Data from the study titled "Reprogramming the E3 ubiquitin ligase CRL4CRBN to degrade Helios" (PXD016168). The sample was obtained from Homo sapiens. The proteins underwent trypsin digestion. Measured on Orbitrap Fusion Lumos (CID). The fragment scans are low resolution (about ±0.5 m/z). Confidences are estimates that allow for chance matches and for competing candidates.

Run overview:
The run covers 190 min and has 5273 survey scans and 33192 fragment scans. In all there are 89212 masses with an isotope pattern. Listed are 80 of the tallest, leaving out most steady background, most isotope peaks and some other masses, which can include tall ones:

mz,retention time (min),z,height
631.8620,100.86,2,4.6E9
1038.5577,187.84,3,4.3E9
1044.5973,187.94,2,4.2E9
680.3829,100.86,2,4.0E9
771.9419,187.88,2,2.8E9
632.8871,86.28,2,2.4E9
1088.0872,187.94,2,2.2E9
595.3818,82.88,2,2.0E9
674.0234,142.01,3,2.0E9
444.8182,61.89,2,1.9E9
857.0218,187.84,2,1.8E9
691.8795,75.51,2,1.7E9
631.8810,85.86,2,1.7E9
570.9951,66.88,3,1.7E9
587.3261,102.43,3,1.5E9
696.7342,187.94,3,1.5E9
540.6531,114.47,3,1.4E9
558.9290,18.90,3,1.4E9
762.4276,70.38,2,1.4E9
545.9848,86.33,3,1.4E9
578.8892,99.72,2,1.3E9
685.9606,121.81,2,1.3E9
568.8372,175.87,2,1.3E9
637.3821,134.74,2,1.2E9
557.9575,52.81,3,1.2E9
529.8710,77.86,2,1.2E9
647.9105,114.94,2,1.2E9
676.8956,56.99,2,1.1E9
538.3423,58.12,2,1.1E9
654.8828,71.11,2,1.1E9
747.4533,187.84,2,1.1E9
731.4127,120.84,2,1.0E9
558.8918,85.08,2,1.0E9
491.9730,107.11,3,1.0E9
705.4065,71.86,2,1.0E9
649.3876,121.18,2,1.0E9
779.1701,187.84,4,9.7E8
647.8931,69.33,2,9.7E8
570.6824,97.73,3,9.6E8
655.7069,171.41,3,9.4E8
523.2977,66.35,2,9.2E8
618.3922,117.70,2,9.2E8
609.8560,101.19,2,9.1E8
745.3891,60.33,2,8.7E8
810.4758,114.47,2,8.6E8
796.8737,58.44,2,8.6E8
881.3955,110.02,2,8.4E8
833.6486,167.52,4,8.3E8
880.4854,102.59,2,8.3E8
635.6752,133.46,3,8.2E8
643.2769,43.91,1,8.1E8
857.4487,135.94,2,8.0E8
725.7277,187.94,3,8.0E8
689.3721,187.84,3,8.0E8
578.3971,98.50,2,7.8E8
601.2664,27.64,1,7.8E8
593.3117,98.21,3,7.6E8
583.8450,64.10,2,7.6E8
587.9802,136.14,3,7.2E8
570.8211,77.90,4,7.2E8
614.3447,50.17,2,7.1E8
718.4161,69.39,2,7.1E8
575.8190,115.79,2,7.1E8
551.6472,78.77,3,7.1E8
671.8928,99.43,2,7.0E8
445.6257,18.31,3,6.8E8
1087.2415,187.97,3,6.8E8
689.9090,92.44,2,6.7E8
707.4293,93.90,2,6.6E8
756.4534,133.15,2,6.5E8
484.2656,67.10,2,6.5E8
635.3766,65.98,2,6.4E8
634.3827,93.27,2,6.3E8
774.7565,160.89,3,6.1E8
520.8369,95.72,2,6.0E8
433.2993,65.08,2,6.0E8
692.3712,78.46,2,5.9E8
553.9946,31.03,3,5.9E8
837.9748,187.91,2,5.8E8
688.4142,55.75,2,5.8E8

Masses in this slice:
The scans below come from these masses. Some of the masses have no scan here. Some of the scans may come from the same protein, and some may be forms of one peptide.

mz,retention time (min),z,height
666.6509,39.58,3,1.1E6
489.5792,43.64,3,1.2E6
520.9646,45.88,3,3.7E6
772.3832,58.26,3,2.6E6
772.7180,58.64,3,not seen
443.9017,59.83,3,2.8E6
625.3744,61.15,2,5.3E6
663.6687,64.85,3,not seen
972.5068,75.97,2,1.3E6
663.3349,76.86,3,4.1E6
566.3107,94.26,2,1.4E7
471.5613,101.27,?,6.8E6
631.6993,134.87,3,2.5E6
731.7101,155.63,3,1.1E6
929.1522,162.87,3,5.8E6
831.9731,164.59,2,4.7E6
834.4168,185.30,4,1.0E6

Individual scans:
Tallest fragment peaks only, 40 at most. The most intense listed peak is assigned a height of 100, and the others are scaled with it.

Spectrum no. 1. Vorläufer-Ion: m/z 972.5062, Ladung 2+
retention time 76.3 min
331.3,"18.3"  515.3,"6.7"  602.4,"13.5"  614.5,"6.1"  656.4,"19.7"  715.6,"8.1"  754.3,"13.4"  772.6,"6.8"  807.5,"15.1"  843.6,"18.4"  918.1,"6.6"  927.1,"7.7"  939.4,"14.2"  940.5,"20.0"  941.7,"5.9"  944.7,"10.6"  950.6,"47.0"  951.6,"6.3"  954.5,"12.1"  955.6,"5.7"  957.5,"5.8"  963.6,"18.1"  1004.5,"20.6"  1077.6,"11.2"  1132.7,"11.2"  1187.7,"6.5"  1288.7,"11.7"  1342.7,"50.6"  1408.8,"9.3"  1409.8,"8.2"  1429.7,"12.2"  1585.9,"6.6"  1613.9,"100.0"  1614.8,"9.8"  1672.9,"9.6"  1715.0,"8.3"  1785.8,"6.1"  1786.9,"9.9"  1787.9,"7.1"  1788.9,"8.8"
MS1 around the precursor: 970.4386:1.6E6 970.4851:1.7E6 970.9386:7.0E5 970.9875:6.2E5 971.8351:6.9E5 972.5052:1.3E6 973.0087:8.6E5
Annotation: [(331.3, "b1"), (515.3, "b3"), (602.4, "b4"), (614.5, "y11-H2O++"), (656.4, "y6"), (715.6, "y13++"), (807.5, "y15++"), (940.5, "b7"), (963.6, "precursor-H2O++"), (1004.5, "y9"), (1132.7, "y10"), (1187.7, "b9"), (1288.7, "b10"), (1342.7, "y12"), (1429.7, "y13"), (1585.9, "b13"), (1613.9, "y15"), (1614.8, "y15 iso1"), (1672.9, "b14")]
Likeliest peptide: (+229.16)-TPSSPLQSC(+57.02)TPSLSPR
Confidence: confident
Protein: Adrenocortical dysplasia protein homolog (ACD, Q96AP0)

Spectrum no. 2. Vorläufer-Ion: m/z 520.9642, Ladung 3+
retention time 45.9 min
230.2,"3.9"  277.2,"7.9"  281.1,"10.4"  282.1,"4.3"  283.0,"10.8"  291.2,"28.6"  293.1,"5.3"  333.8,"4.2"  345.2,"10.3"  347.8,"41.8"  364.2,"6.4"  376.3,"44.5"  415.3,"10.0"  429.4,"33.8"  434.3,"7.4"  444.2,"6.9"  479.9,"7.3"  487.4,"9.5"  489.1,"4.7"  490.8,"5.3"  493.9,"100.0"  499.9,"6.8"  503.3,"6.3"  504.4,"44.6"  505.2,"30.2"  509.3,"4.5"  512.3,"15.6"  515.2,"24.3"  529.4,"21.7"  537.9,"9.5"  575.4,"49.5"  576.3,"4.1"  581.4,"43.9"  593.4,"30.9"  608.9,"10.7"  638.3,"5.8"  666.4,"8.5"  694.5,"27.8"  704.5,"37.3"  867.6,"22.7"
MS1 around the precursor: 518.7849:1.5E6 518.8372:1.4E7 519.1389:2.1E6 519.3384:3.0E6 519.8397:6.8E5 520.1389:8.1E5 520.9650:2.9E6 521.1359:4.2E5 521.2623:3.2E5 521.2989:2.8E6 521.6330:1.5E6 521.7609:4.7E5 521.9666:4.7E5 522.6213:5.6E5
Annotation: [(291.2, "b3++"), (345.2, "b1"), (347.8, "b4++"), (376.3, "y1"), (429.4, "b5++"), (434.3, "y5++"), (444.2, "b2"), (487.4, "y2-NH3"), (490.8, "y6++"), (493.9, "b6++"), (504.4, "y2"), (515.2, "precursor-H2O+++"), (529.4, "b7++"), (575.4, "y3"), (576.3, "y3 iso1"), (581.4, "b3"), (593.4, "b8++"), (608.9, "y8++"), (694.5, "b4"), (704.5, "y4"), (867.6, "y5")]
Likeliest peptide: (+229.16)-DVHIYEAQK(+229.16)
Confidence: confident
Protein: Protein N-lysine methyltransferase METTL21A (METTL21A, Q8WXB1)

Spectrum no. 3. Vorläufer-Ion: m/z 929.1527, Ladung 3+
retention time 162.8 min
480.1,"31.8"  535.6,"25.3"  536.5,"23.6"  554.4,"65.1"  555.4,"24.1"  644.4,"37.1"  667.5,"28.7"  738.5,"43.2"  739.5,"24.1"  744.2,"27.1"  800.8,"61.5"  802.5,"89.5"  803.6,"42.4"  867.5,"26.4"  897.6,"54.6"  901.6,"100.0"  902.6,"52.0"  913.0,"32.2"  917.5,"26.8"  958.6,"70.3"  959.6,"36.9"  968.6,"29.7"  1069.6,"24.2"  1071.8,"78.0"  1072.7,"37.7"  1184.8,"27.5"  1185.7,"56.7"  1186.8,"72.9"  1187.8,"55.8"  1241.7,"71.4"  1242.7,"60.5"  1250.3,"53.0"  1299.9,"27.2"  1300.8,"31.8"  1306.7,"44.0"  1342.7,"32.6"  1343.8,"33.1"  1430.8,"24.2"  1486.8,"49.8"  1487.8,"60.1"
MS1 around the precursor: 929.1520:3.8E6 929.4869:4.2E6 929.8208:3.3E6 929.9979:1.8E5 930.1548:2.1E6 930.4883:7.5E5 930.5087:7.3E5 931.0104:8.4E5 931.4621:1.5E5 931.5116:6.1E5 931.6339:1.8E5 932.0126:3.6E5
Annotation: [(535.6, "y9++"), (554.4, "y4"), (555.4, "y4 iso1"), (644.4, "b4"), (667.5, "y5"), (738.5, "y6"), (739.5, "y6 iso1"), (744.2, "y14++"), (800.8, "y15++"), (802.5, "b6"), (803.6, "b6 iso1"), (867.5, "y7"), (901.6, "b7"), (902.6, "b7 iso1"), (958.6, "b8"), (959.6, "b8 iso1"), (968.6, "y8"), (1069.6, "y9"), (1071.8, "y21++ or b9"), (1184.8, "y10"), (1186.8, "b10"), (1187.8, "b10 iso1"), (1241.7, "y11"), (1242.7, "y11 iso1"), (1299.9, "b11"), (1342.7, "y12"), (1343.8, "y12 iso1"), (1486.8, "y14")]
Likeliest peptide: (+229.16)-VLSDSAVGIDLGSTGDTTEALHELR
Confidence: confident
Protein: Coiled-coil domain-containing protein R3HCC1L (R3HCC1L, Q7Z5L2)

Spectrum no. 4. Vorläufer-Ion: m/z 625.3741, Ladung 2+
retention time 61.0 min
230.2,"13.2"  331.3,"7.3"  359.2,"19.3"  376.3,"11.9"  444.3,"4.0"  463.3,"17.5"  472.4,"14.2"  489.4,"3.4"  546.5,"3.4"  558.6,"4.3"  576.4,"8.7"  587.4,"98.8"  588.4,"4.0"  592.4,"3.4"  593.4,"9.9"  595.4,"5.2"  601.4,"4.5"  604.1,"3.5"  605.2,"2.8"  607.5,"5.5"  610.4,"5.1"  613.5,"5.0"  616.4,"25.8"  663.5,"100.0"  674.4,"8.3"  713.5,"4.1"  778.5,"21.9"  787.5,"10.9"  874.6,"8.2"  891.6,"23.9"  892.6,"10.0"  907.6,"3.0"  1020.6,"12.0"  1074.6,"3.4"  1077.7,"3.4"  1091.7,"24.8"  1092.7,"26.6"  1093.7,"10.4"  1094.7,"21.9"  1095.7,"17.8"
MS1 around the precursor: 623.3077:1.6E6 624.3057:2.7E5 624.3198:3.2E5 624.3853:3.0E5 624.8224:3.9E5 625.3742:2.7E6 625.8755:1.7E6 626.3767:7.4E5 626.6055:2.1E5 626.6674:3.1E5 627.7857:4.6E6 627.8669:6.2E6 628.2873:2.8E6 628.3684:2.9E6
Annotation: [(331.3, "a1"), (359.2, "b1"), (376.3, "y1"), (444.3, "a2"), (463.3, "y2"), (472.4, "b2"), (558.6, "y3-H2O"), (576.4, "y3"), (587.4, "b3"), (588.4, "b3 iso1"), (616.4, "precursor-H2O++"), (663.5, "y4"), (674.4, "b4"), (778.5, "y5"), (787.5, "b5"), (874.6, "b6"), (891.6, "y6"), (892.6, "y6 iso1")]
Likeliest peptide: (+229.16)-ELDSLSK(+229.16)
Confidence: confident
Protein: Histone-lysine N-methyltransferase SETD2 (SETD2, Q9BYW2)

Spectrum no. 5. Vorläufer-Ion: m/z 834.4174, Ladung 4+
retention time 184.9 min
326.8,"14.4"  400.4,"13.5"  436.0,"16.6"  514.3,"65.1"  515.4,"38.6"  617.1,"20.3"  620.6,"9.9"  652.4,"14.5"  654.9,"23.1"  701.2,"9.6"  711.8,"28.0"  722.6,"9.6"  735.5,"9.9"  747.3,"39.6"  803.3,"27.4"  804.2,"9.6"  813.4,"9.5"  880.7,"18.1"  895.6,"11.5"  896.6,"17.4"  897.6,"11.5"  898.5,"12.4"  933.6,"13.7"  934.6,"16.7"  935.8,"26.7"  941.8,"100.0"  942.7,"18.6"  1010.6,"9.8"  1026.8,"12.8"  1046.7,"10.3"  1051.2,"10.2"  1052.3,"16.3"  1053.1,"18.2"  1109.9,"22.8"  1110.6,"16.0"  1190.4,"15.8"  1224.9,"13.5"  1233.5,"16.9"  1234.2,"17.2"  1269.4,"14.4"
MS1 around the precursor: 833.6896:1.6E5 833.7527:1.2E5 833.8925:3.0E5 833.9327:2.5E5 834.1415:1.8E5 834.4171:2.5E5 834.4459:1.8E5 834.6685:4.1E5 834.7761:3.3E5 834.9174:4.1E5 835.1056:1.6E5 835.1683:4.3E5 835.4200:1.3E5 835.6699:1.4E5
Annotation: [(326.8, "b4++"), (400.4, "b5++"), (436.0, "b6++"), (514.3, "y4"), (617.1, "b9++"), (652.4, "b4"), (880.7, "b14++"), (1052.3, "y19++"), (1109.9, "y20++"), (1233.5, "y22++")]
Likeliest peptide: (+229.16)-TALHFASC(+57.02)N(+0.98)GNDQIVQLLLDHGADPNQR
Confidence: possible
Protein: Ankyrin repeat domain-containing protein 54 (ANKRD54, Q6NXT1), if the peptide is right

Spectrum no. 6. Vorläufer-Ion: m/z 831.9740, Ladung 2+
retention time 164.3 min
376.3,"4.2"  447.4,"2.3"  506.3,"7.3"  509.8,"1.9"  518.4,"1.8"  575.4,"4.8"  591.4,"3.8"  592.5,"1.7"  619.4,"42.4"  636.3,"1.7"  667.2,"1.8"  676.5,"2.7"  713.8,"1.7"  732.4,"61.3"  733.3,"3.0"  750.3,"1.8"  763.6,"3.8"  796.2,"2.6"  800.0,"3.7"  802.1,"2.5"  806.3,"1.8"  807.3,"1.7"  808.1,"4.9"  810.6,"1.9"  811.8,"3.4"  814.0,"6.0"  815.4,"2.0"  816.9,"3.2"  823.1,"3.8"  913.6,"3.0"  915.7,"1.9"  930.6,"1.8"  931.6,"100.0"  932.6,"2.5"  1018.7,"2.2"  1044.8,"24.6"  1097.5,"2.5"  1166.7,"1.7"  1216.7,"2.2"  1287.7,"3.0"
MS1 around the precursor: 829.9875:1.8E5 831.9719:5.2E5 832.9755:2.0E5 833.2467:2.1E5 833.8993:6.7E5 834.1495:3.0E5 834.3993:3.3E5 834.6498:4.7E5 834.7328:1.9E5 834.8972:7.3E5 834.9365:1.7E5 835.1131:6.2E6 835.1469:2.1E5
Annotation: no ion series assigned
Likeliest peptide: none found

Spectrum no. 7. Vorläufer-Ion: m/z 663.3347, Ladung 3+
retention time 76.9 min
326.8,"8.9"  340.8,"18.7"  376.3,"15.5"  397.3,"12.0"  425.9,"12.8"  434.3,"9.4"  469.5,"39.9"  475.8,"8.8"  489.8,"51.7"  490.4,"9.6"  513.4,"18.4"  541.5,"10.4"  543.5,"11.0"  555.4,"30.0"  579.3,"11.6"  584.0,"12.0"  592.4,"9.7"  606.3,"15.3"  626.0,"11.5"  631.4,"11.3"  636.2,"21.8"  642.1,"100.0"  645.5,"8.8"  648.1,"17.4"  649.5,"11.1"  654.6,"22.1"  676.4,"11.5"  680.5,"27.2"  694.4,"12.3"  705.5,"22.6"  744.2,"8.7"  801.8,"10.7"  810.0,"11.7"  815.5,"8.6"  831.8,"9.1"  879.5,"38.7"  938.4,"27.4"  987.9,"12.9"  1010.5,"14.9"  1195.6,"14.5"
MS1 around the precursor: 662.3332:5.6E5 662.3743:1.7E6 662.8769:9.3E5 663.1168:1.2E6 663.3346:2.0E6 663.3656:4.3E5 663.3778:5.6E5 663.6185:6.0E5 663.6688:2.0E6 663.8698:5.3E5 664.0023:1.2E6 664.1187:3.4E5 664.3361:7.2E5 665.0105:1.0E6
Annotation: [(340.8, "b4++"), (397.3, "b5++"), (425.9, "b6++"), (489.8, "b7++"), (543.5, "b3"), (555.4, "b8++"), (579.3, "y4"), (584.0, "b9++"), (648.1, "b10++"), (676.4, "y5-H2O"), (680.5, "b4"), (694.4, "y5"), (705.5, "b11++"), (879.5, "y7"), (1010.5, "y8"), (1195.6, "y10")]
Likeliest peptide: (+229.16)-LLSHLGQMGQDEM(+15.99)QR
Confidence: confident
Protein: Protein MMS22-like (MMS22L, Q6ZRQ5)

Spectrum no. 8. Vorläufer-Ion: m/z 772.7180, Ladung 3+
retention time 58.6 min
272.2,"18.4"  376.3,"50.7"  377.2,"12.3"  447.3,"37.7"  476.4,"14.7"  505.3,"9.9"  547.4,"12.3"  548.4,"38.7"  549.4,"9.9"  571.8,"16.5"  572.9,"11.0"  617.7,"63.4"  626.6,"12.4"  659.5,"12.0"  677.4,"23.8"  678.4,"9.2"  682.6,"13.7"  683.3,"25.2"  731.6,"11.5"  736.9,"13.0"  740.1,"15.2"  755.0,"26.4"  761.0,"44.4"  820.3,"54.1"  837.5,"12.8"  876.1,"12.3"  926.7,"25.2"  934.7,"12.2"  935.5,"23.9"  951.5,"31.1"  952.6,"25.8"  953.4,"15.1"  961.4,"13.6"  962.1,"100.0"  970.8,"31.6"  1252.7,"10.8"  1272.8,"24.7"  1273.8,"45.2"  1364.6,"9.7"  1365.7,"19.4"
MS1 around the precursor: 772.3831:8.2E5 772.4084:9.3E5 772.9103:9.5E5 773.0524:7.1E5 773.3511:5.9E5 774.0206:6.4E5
Annotation: [(376.3, "y1"), (447.3, "y2"), (476.4, "y6++"), (505.3, "b2"), (547.4, "b8++"), (548.4, "y3"), (549.4, "y3 iso1"), (626.6, "b10++"), (659.5, "y4-H2O"), (677.4, "y4"), (678.4, "y4 iso1"), (683.3, "b11++"), (740.1, "b12++"), (820.3, "b13++"), (837.5, "y5"), (951.5, "y6"), (970.8, "b16++"), (1364.6, "b11")]
Likeliest peptide: (+229.16)-FQNENSGSSALNC(+57.02)ETAK(+229.16) with an M+1 precursor
Confidence: probable
Protein: Zinc finger protein 407 (ZNF407, Q9C0G0)

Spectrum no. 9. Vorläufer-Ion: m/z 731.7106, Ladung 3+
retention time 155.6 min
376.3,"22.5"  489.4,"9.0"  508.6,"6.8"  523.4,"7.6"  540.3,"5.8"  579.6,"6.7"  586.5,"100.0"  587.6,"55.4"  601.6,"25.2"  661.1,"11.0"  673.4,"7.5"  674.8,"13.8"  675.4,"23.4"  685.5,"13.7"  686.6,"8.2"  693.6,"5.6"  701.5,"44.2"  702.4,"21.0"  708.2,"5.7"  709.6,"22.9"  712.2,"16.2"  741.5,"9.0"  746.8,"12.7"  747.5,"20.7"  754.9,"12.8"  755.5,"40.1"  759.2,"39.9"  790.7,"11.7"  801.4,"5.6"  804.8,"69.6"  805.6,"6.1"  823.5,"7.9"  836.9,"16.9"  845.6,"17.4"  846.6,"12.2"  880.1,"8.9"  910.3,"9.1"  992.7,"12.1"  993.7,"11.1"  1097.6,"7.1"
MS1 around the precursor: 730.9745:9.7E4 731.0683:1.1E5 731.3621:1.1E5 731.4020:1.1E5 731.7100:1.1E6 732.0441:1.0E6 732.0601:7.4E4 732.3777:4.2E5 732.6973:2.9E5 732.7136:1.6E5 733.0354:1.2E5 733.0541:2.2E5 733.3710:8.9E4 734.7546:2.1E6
Annotation: [(376.3, "y1"), (489.4, "y2"), (508.6, "b7++"), (586.5, "y3"), (601.6, "b8++"), (673.4, "a4"), (674.8, "b9++"), (685.5, "y4"), (701.5, "b4"), (702.4, "b4 iso1"), (754.9, "b10++"), (804.8, "b11++"), (845.6, "y5"), (846.6, "y5 iso1"), (992.7, "y6")]
Likeliest peptide: (+229.16)-GYNHPC(+57.02)GWFC(+57.02)VPLK(+229.16)
Confidence: confident
Protein: StAR-related lipid transfer protein 4 (STARD4, Q96DR4)

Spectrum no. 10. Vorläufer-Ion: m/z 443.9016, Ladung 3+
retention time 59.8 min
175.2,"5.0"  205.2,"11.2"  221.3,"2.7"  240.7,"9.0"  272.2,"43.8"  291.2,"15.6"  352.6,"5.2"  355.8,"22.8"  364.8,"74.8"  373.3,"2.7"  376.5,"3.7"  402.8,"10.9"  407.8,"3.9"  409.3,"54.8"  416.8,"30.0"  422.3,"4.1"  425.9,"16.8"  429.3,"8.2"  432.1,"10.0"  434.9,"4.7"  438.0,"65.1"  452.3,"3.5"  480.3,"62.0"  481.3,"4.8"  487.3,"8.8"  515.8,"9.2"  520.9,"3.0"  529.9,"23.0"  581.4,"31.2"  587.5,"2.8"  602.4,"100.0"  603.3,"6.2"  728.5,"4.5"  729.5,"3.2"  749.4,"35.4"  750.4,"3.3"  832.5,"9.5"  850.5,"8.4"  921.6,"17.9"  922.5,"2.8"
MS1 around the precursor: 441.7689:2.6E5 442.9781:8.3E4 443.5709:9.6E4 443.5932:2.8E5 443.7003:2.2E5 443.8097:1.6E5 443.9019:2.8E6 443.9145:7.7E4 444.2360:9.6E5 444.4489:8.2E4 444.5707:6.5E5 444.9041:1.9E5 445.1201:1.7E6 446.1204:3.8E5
Annotation: [(175.2, "y1"), (205.2, "y3++"), (240.7, "y4++"), (272.2, "y2"), (291.2, "y5++"), (355.8, "y6-H2O++"), (364.8, "y6++"), (409.3, "y3"), (416.8, "b5-H2O++"), (422.3, "y7++"), (425.9, "b5++"), (438.0, "precursor-H2O+++"), (452.3, "b6-H2O++"), (480.3, "y4"), (481.3, "y4 iso1"), (487.3, "b2"), (520.9, "b7-H2O++"), (529.9, "b7++"), (581.4, "y5"), (602.4, "b3"), (603.3, "b3 iso1"), (728.5, "y6"), (749.4, "b4"), (750.4, "b4 iso1"), (832.5, "b5-H2O"), (850.5, "b5"), (921.6, "b6"), (922.5, "b6 iso1")]
Likeliest peptide: (+229.16)-WADFTAHPR
Confidence: confident
Protein: TATA box-binding protein-associated factor RNA polymerase I subunit C (TAF1C, Q15572)

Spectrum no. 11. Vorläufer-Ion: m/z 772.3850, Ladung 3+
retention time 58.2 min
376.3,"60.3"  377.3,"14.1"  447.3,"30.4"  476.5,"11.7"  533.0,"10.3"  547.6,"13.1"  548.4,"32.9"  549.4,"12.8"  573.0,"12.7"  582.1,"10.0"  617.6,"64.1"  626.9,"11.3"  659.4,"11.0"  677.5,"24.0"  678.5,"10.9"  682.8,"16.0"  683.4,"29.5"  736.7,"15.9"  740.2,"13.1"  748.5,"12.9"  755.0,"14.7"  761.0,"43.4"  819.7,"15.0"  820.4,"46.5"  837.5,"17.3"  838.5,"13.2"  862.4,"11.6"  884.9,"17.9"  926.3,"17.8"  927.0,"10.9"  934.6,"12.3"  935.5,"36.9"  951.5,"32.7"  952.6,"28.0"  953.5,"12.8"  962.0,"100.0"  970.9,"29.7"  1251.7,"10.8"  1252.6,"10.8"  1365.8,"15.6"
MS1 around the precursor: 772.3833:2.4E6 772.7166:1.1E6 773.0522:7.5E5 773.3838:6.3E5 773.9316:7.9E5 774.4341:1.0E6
Annotation: [(376.3, "y1"), (447.3, "y2"), (476.5, "y6++"), (533.0, "y7++"), (547.6, "b8++"), (548.4, "y3"), (549.4, "y3 iso1"), (617.6, "b10-H2O++"), (659.4, "y4-H2O"), (677.5, "y4"), (678.5, "y4 iso1"), (682.8, "b11++"), (740.2, "b12++"), (748.5, "b4"), (837.5, "y5"), (862.4, "b5"), (884.9, "b14++"), (951.5, "y6"), (970.9, "b16++"), (1251.7, "b10")]
Likeliest peptide: (+229.16)-FQNENSGSSALNC(+57.02)ETAK(+229.16)
Confidence: confident
Protein: Zinc finger protein 407 (ZNF407, Q9C0G0)

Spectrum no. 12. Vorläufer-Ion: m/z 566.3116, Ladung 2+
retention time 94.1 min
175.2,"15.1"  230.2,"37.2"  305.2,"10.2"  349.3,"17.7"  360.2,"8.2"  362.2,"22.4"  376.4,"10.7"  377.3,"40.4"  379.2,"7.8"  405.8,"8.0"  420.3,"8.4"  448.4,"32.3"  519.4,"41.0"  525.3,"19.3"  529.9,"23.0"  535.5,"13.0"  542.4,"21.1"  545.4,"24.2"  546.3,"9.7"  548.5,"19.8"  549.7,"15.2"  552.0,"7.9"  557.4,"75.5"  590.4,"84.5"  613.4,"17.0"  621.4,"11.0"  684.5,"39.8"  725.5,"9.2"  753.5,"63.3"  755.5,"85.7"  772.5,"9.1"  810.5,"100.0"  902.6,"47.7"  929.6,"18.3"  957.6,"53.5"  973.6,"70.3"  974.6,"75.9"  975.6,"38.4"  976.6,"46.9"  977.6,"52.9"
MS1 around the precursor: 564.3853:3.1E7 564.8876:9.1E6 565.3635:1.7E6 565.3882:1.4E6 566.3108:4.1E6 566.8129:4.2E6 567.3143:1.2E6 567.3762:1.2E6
Annotation: [(175.2, "y1"), (305.2, "y2-NH3"), (349.3, "a1"), (362.2, "y3-NH3"), (377.3, "b1"), (379.2, "y3"), (420.3, "a2"), (448.4, "b2"), (519.4, "b3"), (525.3, "y4-NH3"), (542.4, "y4"), (557.4, "precursor-H2O++"), (590.4, "b4"), (613.4, "y5"), (684.5, "y6"), (725.5, "a5"), (753.5, "b5"), (755.5, "y7"), (810.5, "b6"), (929.6, "a7"), (957.6, "b7")]
Likeliest peptide: (+229.16)-FAAAYGFR
Confidence: confident
Protein: Nuclear prelamin A recognition factor (NARF, Q9UHQ1)

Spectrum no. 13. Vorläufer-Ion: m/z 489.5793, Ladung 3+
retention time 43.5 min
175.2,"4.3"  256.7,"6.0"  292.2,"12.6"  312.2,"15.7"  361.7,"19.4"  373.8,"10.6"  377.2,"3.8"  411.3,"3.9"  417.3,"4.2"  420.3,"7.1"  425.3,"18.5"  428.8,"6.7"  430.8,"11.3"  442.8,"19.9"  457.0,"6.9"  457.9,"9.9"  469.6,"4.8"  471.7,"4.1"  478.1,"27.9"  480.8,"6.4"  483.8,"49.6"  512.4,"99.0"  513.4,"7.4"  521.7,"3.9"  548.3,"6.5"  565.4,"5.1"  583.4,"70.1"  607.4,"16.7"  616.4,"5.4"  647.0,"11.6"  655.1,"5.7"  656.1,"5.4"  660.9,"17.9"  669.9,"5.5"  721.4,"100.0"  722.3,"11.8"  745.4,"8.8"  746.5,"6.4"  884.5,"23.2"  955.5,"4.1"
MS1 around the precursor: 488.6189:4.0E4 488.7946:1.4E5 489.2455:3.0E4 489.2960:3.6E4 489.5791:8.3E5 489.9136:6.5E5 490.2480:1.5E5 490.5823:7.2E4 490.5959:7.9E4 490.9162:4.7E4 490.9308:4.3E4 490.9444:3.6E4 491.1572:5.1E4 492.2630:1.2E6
Annotation: [(175.2, "y1"), (256.7, "y4++"), (292.2, "y5++"), (312.2, "y2"), (373.8, "y6++"), (377.2, "b1"), (425.3, "y3"), (430.8, "y7++"), (442.8, "b5++"), (478.1, "b6++"), (483.8, "precursor-H2O+++"), (512.4, "y4"), (513.4, "y4 iso1"), (521.7, "b7++"), (565.4, "y5-H2O"), (583.4, "y5"), (607.4, "b3"), (647.0, "b9++"), (721.4, "b4"), (722.3, "b4 iso1"), (884.5, "b5"), (955.5, "b6")]
Likeliest peptide: (+229.16)-FDDNYASLHR
Confidence: confident
Protein: DNA dC->dU-editing enzyme APOBEC-3D (APOBEC3D, Q96AK3)

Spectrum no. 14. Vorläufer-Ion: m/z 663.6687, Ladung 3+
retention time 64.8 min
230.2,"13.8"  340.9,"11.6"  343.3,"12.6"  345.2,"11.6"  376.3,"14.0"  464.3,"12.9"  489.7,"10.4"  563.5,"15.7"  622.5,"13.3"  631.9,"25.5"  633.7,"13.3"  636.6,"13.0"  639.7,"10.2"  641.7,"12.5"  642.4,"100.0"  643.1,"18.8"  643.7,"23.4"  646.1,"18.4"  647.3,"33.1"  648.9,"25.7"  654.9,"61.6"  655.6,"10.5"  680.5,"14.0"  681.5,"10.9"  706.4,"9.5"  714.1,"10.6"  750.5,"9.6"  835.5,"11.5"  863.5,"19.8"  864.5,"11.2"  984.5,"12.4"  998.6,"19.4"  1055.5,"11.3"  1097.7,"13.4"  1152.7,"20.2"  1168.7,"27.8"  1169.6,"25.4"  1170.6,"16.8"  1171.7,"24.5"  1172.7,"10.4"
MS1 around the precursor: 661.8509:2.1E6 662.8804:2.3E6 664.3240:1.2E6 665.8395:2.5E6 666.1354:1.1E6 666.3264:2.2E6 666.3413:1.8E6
Annotation: [(340.9, "b4++"), (343.3, "b1"), (563.5, "b8++ or y4"), (646.1, "y11-H2O++"), (647.3, "b10-H2O++ or b10-NH3++"), (654.9, "y11++"), (680.5, "b4"), (863.5, "y7"), (864.5, "y7 iso1")]
Likeliest peptide: (+229.16)-LLSHLGQM(+15.99)GQDEMQR with an M+1 precursor
Confidence: possible
Protein: Protein MMS22-like (MMS22L, Q6ZRQ5), if the peptide is right

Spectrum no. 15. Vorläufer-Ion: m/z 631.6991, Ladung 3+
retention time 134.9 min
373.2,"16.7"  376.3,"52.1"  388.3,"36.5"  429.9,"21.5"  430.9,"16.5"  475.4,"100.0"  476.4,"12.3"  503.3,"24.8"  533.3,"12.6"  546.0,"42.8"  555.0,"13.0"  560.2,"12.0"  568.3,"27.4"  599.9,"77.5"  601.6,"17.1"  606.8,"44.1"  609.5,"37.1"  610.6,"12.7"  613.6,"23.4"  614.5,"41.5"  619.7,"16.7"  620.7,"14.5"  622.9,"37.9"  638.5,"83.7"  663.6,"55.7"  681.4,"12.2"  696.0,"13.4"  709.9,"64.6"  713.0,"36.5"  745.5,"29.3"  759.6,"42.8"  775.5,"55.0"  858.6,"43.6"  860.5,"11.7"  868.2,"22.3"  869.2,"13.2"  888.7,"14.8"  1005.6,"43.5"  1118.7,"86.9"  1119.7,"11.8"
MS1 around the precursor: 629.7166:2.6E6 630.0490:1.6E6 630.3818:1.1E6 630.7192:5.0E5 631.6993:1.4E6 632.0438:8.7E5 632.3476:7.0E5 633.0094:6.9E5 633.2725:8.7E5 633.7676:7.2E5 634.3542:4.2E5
Annotation: [(373.2, "b4++"), (376.3, "y1"), (388.3, "y4++"), (429.9, "b5++"), (475.4, "y2"), (476.4, "y2 iso1"), (503.3, "b6++"), (560.2, "b7++"), (638.5, "y3"), (709.9, "b9++"), (745.5, "b4"), (759.6, "b10++"), (775.5, "y4"), (858.6, "b5"), (888.7, "y5"), (1005.6, "b6"), (1118.7, "b7"), (1119.7, "b7 iso1")]
Likeliest peptide: (+229.16)-QQC(+57.02)VLFLHYVK(+229.16)
Confidence: confident
Protein: Protein MMS22-like (MMS22L, Q6ZRQ5)

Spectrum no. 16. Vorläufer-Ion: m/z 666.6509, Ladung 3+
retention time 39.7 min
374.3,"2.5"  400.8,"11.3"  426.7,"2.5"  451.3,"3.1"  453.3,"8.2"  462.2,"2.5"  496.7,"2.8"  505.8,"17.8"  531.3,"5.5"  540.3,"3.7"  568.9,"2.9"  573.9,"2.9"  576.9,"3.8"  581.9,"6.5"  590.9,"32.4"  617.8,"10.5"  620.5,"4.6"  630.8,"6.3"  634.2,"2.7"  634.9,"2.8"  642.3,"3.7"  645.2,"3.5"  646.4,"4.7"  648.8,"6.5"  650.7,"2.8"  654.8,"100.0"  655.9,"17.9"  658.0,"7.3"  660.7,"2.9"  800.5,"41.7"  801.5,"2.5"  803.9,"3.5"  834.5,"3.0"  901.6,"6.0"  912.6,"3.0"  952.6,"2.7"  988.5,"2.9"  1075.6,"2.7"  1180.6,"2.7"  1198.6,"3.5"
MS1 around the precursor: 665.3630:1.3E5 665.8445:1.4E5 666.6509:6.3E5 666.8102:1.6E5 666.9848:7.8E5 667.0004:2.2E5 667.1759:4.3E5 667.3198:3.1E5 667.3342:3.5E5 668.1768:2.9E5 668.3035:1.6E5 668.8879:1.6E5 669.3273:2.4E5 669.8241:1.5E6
Annotation: [(374.3, "y3"), (400.8, "y7++"), (451.3, "y8++"), (453.3, "b7-H2O++"), (505.8, "b8++"), (573.9, "y11++"), (590.9, "b10-H2O++"), (800.5, "y7"), (801.5, "y7 iso1"), (834.5, "b6-H2O"), (901.6, "y8"), (988.5, "y9"), (1075.6, "y10"), (1180.6, "b10-H2O"), (1198.6, "b10")]
Likeliest peptide: (+229.16)-AAS(+79.97)PESASSTPESLQAR
Confidence: likely
Other contenders: (+229.16)-AASPES(+79.97)ASSTPESLQAR, unlikely
The peaks do not settle the modification site.
Protein: Centromere protein T (CENPT, Q96BT3)

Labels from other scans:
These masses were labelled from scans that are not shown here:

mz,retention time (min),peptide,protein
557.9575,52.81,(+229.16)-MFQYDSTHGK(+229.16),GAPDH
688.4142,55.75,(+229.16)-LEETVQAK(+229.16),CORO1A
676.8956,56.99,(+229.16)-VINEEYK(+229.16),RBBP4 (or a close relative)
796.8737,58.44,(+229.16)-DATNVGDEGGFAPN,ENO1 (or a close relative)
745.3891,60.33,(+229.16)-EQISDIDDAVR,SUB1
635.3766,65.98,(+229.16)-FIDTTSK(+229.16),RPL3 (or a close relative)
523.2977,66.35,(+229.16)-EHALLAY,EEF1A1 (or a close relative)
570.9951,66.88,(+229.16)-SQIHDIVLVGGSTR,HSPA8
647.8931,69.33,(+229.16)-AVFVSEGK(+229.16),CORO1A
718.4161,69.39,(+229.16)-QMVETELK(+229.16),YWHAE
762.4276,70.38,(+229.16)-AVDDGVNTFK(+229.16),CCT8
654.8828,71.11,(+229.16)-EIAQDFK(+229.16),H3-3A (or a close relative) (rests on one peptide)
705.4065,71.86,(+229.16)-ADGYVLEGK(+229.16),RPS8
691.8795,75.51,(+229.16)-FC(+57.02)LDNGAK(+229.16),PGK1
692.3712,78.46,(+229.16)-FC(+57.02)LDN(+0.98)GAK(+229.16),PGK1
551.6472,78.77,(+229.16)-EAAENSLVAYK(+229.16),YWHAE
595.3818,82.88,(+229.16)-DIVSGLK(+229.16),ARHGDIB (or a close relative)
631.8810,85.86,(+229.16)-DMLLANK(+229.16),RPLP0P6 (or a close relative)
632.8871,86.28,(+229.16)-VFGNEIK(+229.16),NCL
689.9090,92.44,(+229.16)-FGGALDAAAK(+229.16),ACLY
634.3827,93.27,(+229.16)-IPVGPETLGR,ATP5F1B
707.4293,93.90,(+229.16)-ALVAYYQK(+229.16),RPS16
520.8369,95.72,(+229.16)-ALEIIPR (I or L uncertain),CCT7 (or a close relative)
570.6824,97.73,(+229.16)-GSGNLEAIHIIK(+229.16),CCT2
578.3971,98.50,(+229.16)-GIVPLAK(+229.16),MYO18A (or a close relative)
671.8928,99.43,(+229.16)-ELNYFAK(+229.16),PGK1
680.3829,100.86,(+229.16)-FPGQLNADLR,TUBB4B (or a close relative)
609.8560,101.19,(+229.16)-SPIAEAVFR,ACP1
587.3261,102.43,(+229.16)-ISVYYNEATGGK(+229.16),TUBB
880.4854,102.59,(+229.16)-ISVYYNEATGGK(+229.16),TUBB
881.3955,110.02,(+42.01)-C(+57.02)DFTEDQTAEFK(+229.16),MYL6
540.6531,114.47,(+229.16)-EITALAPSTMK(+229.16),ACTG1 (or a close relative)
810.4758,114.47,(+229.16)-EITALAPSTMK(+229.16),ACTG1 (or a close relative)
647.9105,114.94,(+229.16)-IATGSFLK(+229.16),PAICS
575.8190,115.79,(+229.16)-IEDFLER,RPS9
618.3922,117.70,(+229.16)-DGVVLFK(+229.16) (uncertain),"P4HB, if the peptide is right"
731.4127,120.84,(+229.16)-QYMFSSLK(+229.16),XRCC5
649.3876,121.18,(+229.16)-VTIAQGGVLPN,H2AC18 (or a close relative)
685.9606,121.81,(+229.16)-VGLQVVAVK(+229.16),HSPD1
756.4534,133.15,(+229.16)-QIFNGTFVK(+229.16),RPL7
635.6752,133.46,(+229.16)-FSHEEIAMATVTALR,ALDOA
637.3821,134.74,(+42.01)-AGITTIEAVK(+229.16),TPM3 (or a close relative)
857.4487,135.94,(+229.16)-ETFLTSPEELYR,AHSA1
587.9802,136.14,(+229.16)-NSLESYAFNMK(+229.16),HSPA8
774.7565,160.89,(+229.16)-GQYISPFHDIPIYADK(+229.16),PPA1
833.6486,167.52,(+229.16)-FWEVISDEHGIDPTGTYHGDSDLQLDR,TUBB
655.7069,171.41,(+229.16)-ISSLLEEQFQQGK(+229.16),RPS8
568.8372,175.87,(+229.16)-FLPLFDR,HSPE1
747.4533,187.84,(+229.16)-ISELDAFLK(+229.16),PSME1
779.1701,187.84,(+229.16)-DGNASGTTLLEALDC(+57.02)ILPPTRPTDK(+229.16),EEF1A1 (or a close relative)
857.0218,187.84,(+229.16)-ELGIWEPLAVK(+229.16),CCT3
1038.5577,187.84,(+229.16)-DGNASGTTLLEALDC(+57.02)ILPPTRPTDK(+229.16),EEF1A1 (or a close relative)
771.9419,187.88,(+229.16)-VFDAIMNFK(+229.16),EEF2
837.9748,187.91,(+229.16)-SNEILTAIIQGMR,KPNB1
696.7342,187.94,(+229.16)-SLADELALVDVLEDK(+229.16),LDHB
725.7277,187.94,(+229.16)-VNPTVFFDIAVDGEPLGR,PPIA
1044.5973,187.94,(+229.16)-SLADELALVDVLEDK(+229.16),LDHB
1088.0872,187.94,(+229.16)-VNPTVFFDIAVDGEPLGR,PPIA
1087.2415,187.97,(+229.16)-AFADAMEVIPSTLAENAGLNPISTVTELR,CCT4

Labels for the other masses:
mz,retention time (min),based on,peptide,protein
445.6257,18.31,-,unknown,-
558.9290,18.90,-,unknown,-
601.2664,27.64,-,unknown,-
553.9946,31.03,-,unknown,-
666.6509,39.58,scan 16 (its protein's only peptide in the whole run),(+229.16)-AAS(+79.97)PESASSTPESLQAR (site uncertain),CENPT (rests on one peptide)
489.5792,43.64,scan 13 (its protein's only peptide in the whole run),(+229.16)-FDDNYASLHR,APOBEC3D (rests on one peptide)
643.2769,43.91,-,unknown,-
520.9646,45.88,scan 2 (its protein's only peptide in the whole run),(+229.16)-DVHIYEAQK(+229.16),METTL21A (rests on one peptide)
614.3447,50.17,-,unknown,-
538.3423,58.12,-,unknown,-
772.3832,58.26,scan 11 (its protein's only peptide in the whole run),(+229.16)-FQNENSGSSALNC(+57.02)ETAK(+229.16),ZNF407 (rests on one peptide)
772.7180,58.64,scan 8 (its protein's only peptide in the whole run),(+229.16)-FQNENSGSSALNC(+57.02)ETAK(+229.16) with an M+1 precursor,ZNF407 (rests on one peptide)
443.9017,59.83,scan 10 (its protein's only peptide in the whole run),(+229.16)-WADFTAHPR,TAF1C (rests on one peptide)
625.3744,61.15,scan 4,(+229.16)-ELDSLSK(+229.16),SETD2
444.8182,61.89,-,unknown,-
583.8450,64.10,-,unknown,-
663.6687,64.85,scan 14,(+229.16)-LLSHLGQM(+15.99)GQDEMQR with an M+1 precursor (only a guess),"MMS22L, if the peptide is right"
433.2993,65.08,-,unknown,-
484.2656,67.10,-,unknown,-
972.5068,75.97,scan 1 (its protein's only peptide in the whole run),(+229.16)-TPSSPLQSC(+57.02)TPSLSPR,ACD (rests on one peptide)
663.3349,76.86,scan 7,(+229.16)-LLSHLGQMGQDEM(+15.99)QR,MMS22L
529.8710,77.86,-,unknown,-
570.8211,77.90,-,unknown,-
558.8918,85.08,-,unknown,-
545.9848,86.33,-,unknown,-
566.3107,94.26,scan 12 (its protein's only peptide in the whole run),(+229.16)-FAAAYGFR,NARF (rests on one peptide)
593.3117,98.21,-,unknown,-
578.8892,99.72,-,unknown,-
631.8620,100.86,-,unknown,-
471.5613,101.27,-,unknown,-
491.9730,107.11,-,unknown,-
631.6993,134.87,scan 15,(+229.16)-QQC(+57.02)VLFLHYVK(+229.16),MMS22L
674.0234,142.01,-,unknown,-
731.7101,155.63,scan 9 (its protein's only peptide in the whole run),(+229.16)-GYNHPC(+57.02)GWFC(+57.02)VPLK(+229.16),STARD4 (rests on one peptide)
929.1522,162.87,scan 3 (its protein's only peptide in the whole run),(+229.16)-VLSDSAVGIDLGSTGDTTEALHELR,R3HCC1L (rests on one peptide)
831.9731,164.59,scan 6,unknown,-
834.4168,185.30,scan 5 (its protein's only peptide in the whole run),(+229.16)-TALHFASC(+57.02)N(+0.98)GNDQIVQLLLDHGADPNQR (only a guess),"ANKRD54, if the peptide is right (rests on one peptide)"
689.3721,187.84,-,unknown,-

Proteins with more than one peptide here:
- Scans 7 and 15: 2 peptides of Protein MMS22-like (MMS22L, Q6ZRQ5). These scans cover residues 128-138 and 1223-1237 of its 1243 residues. Scan 14 may belong here too.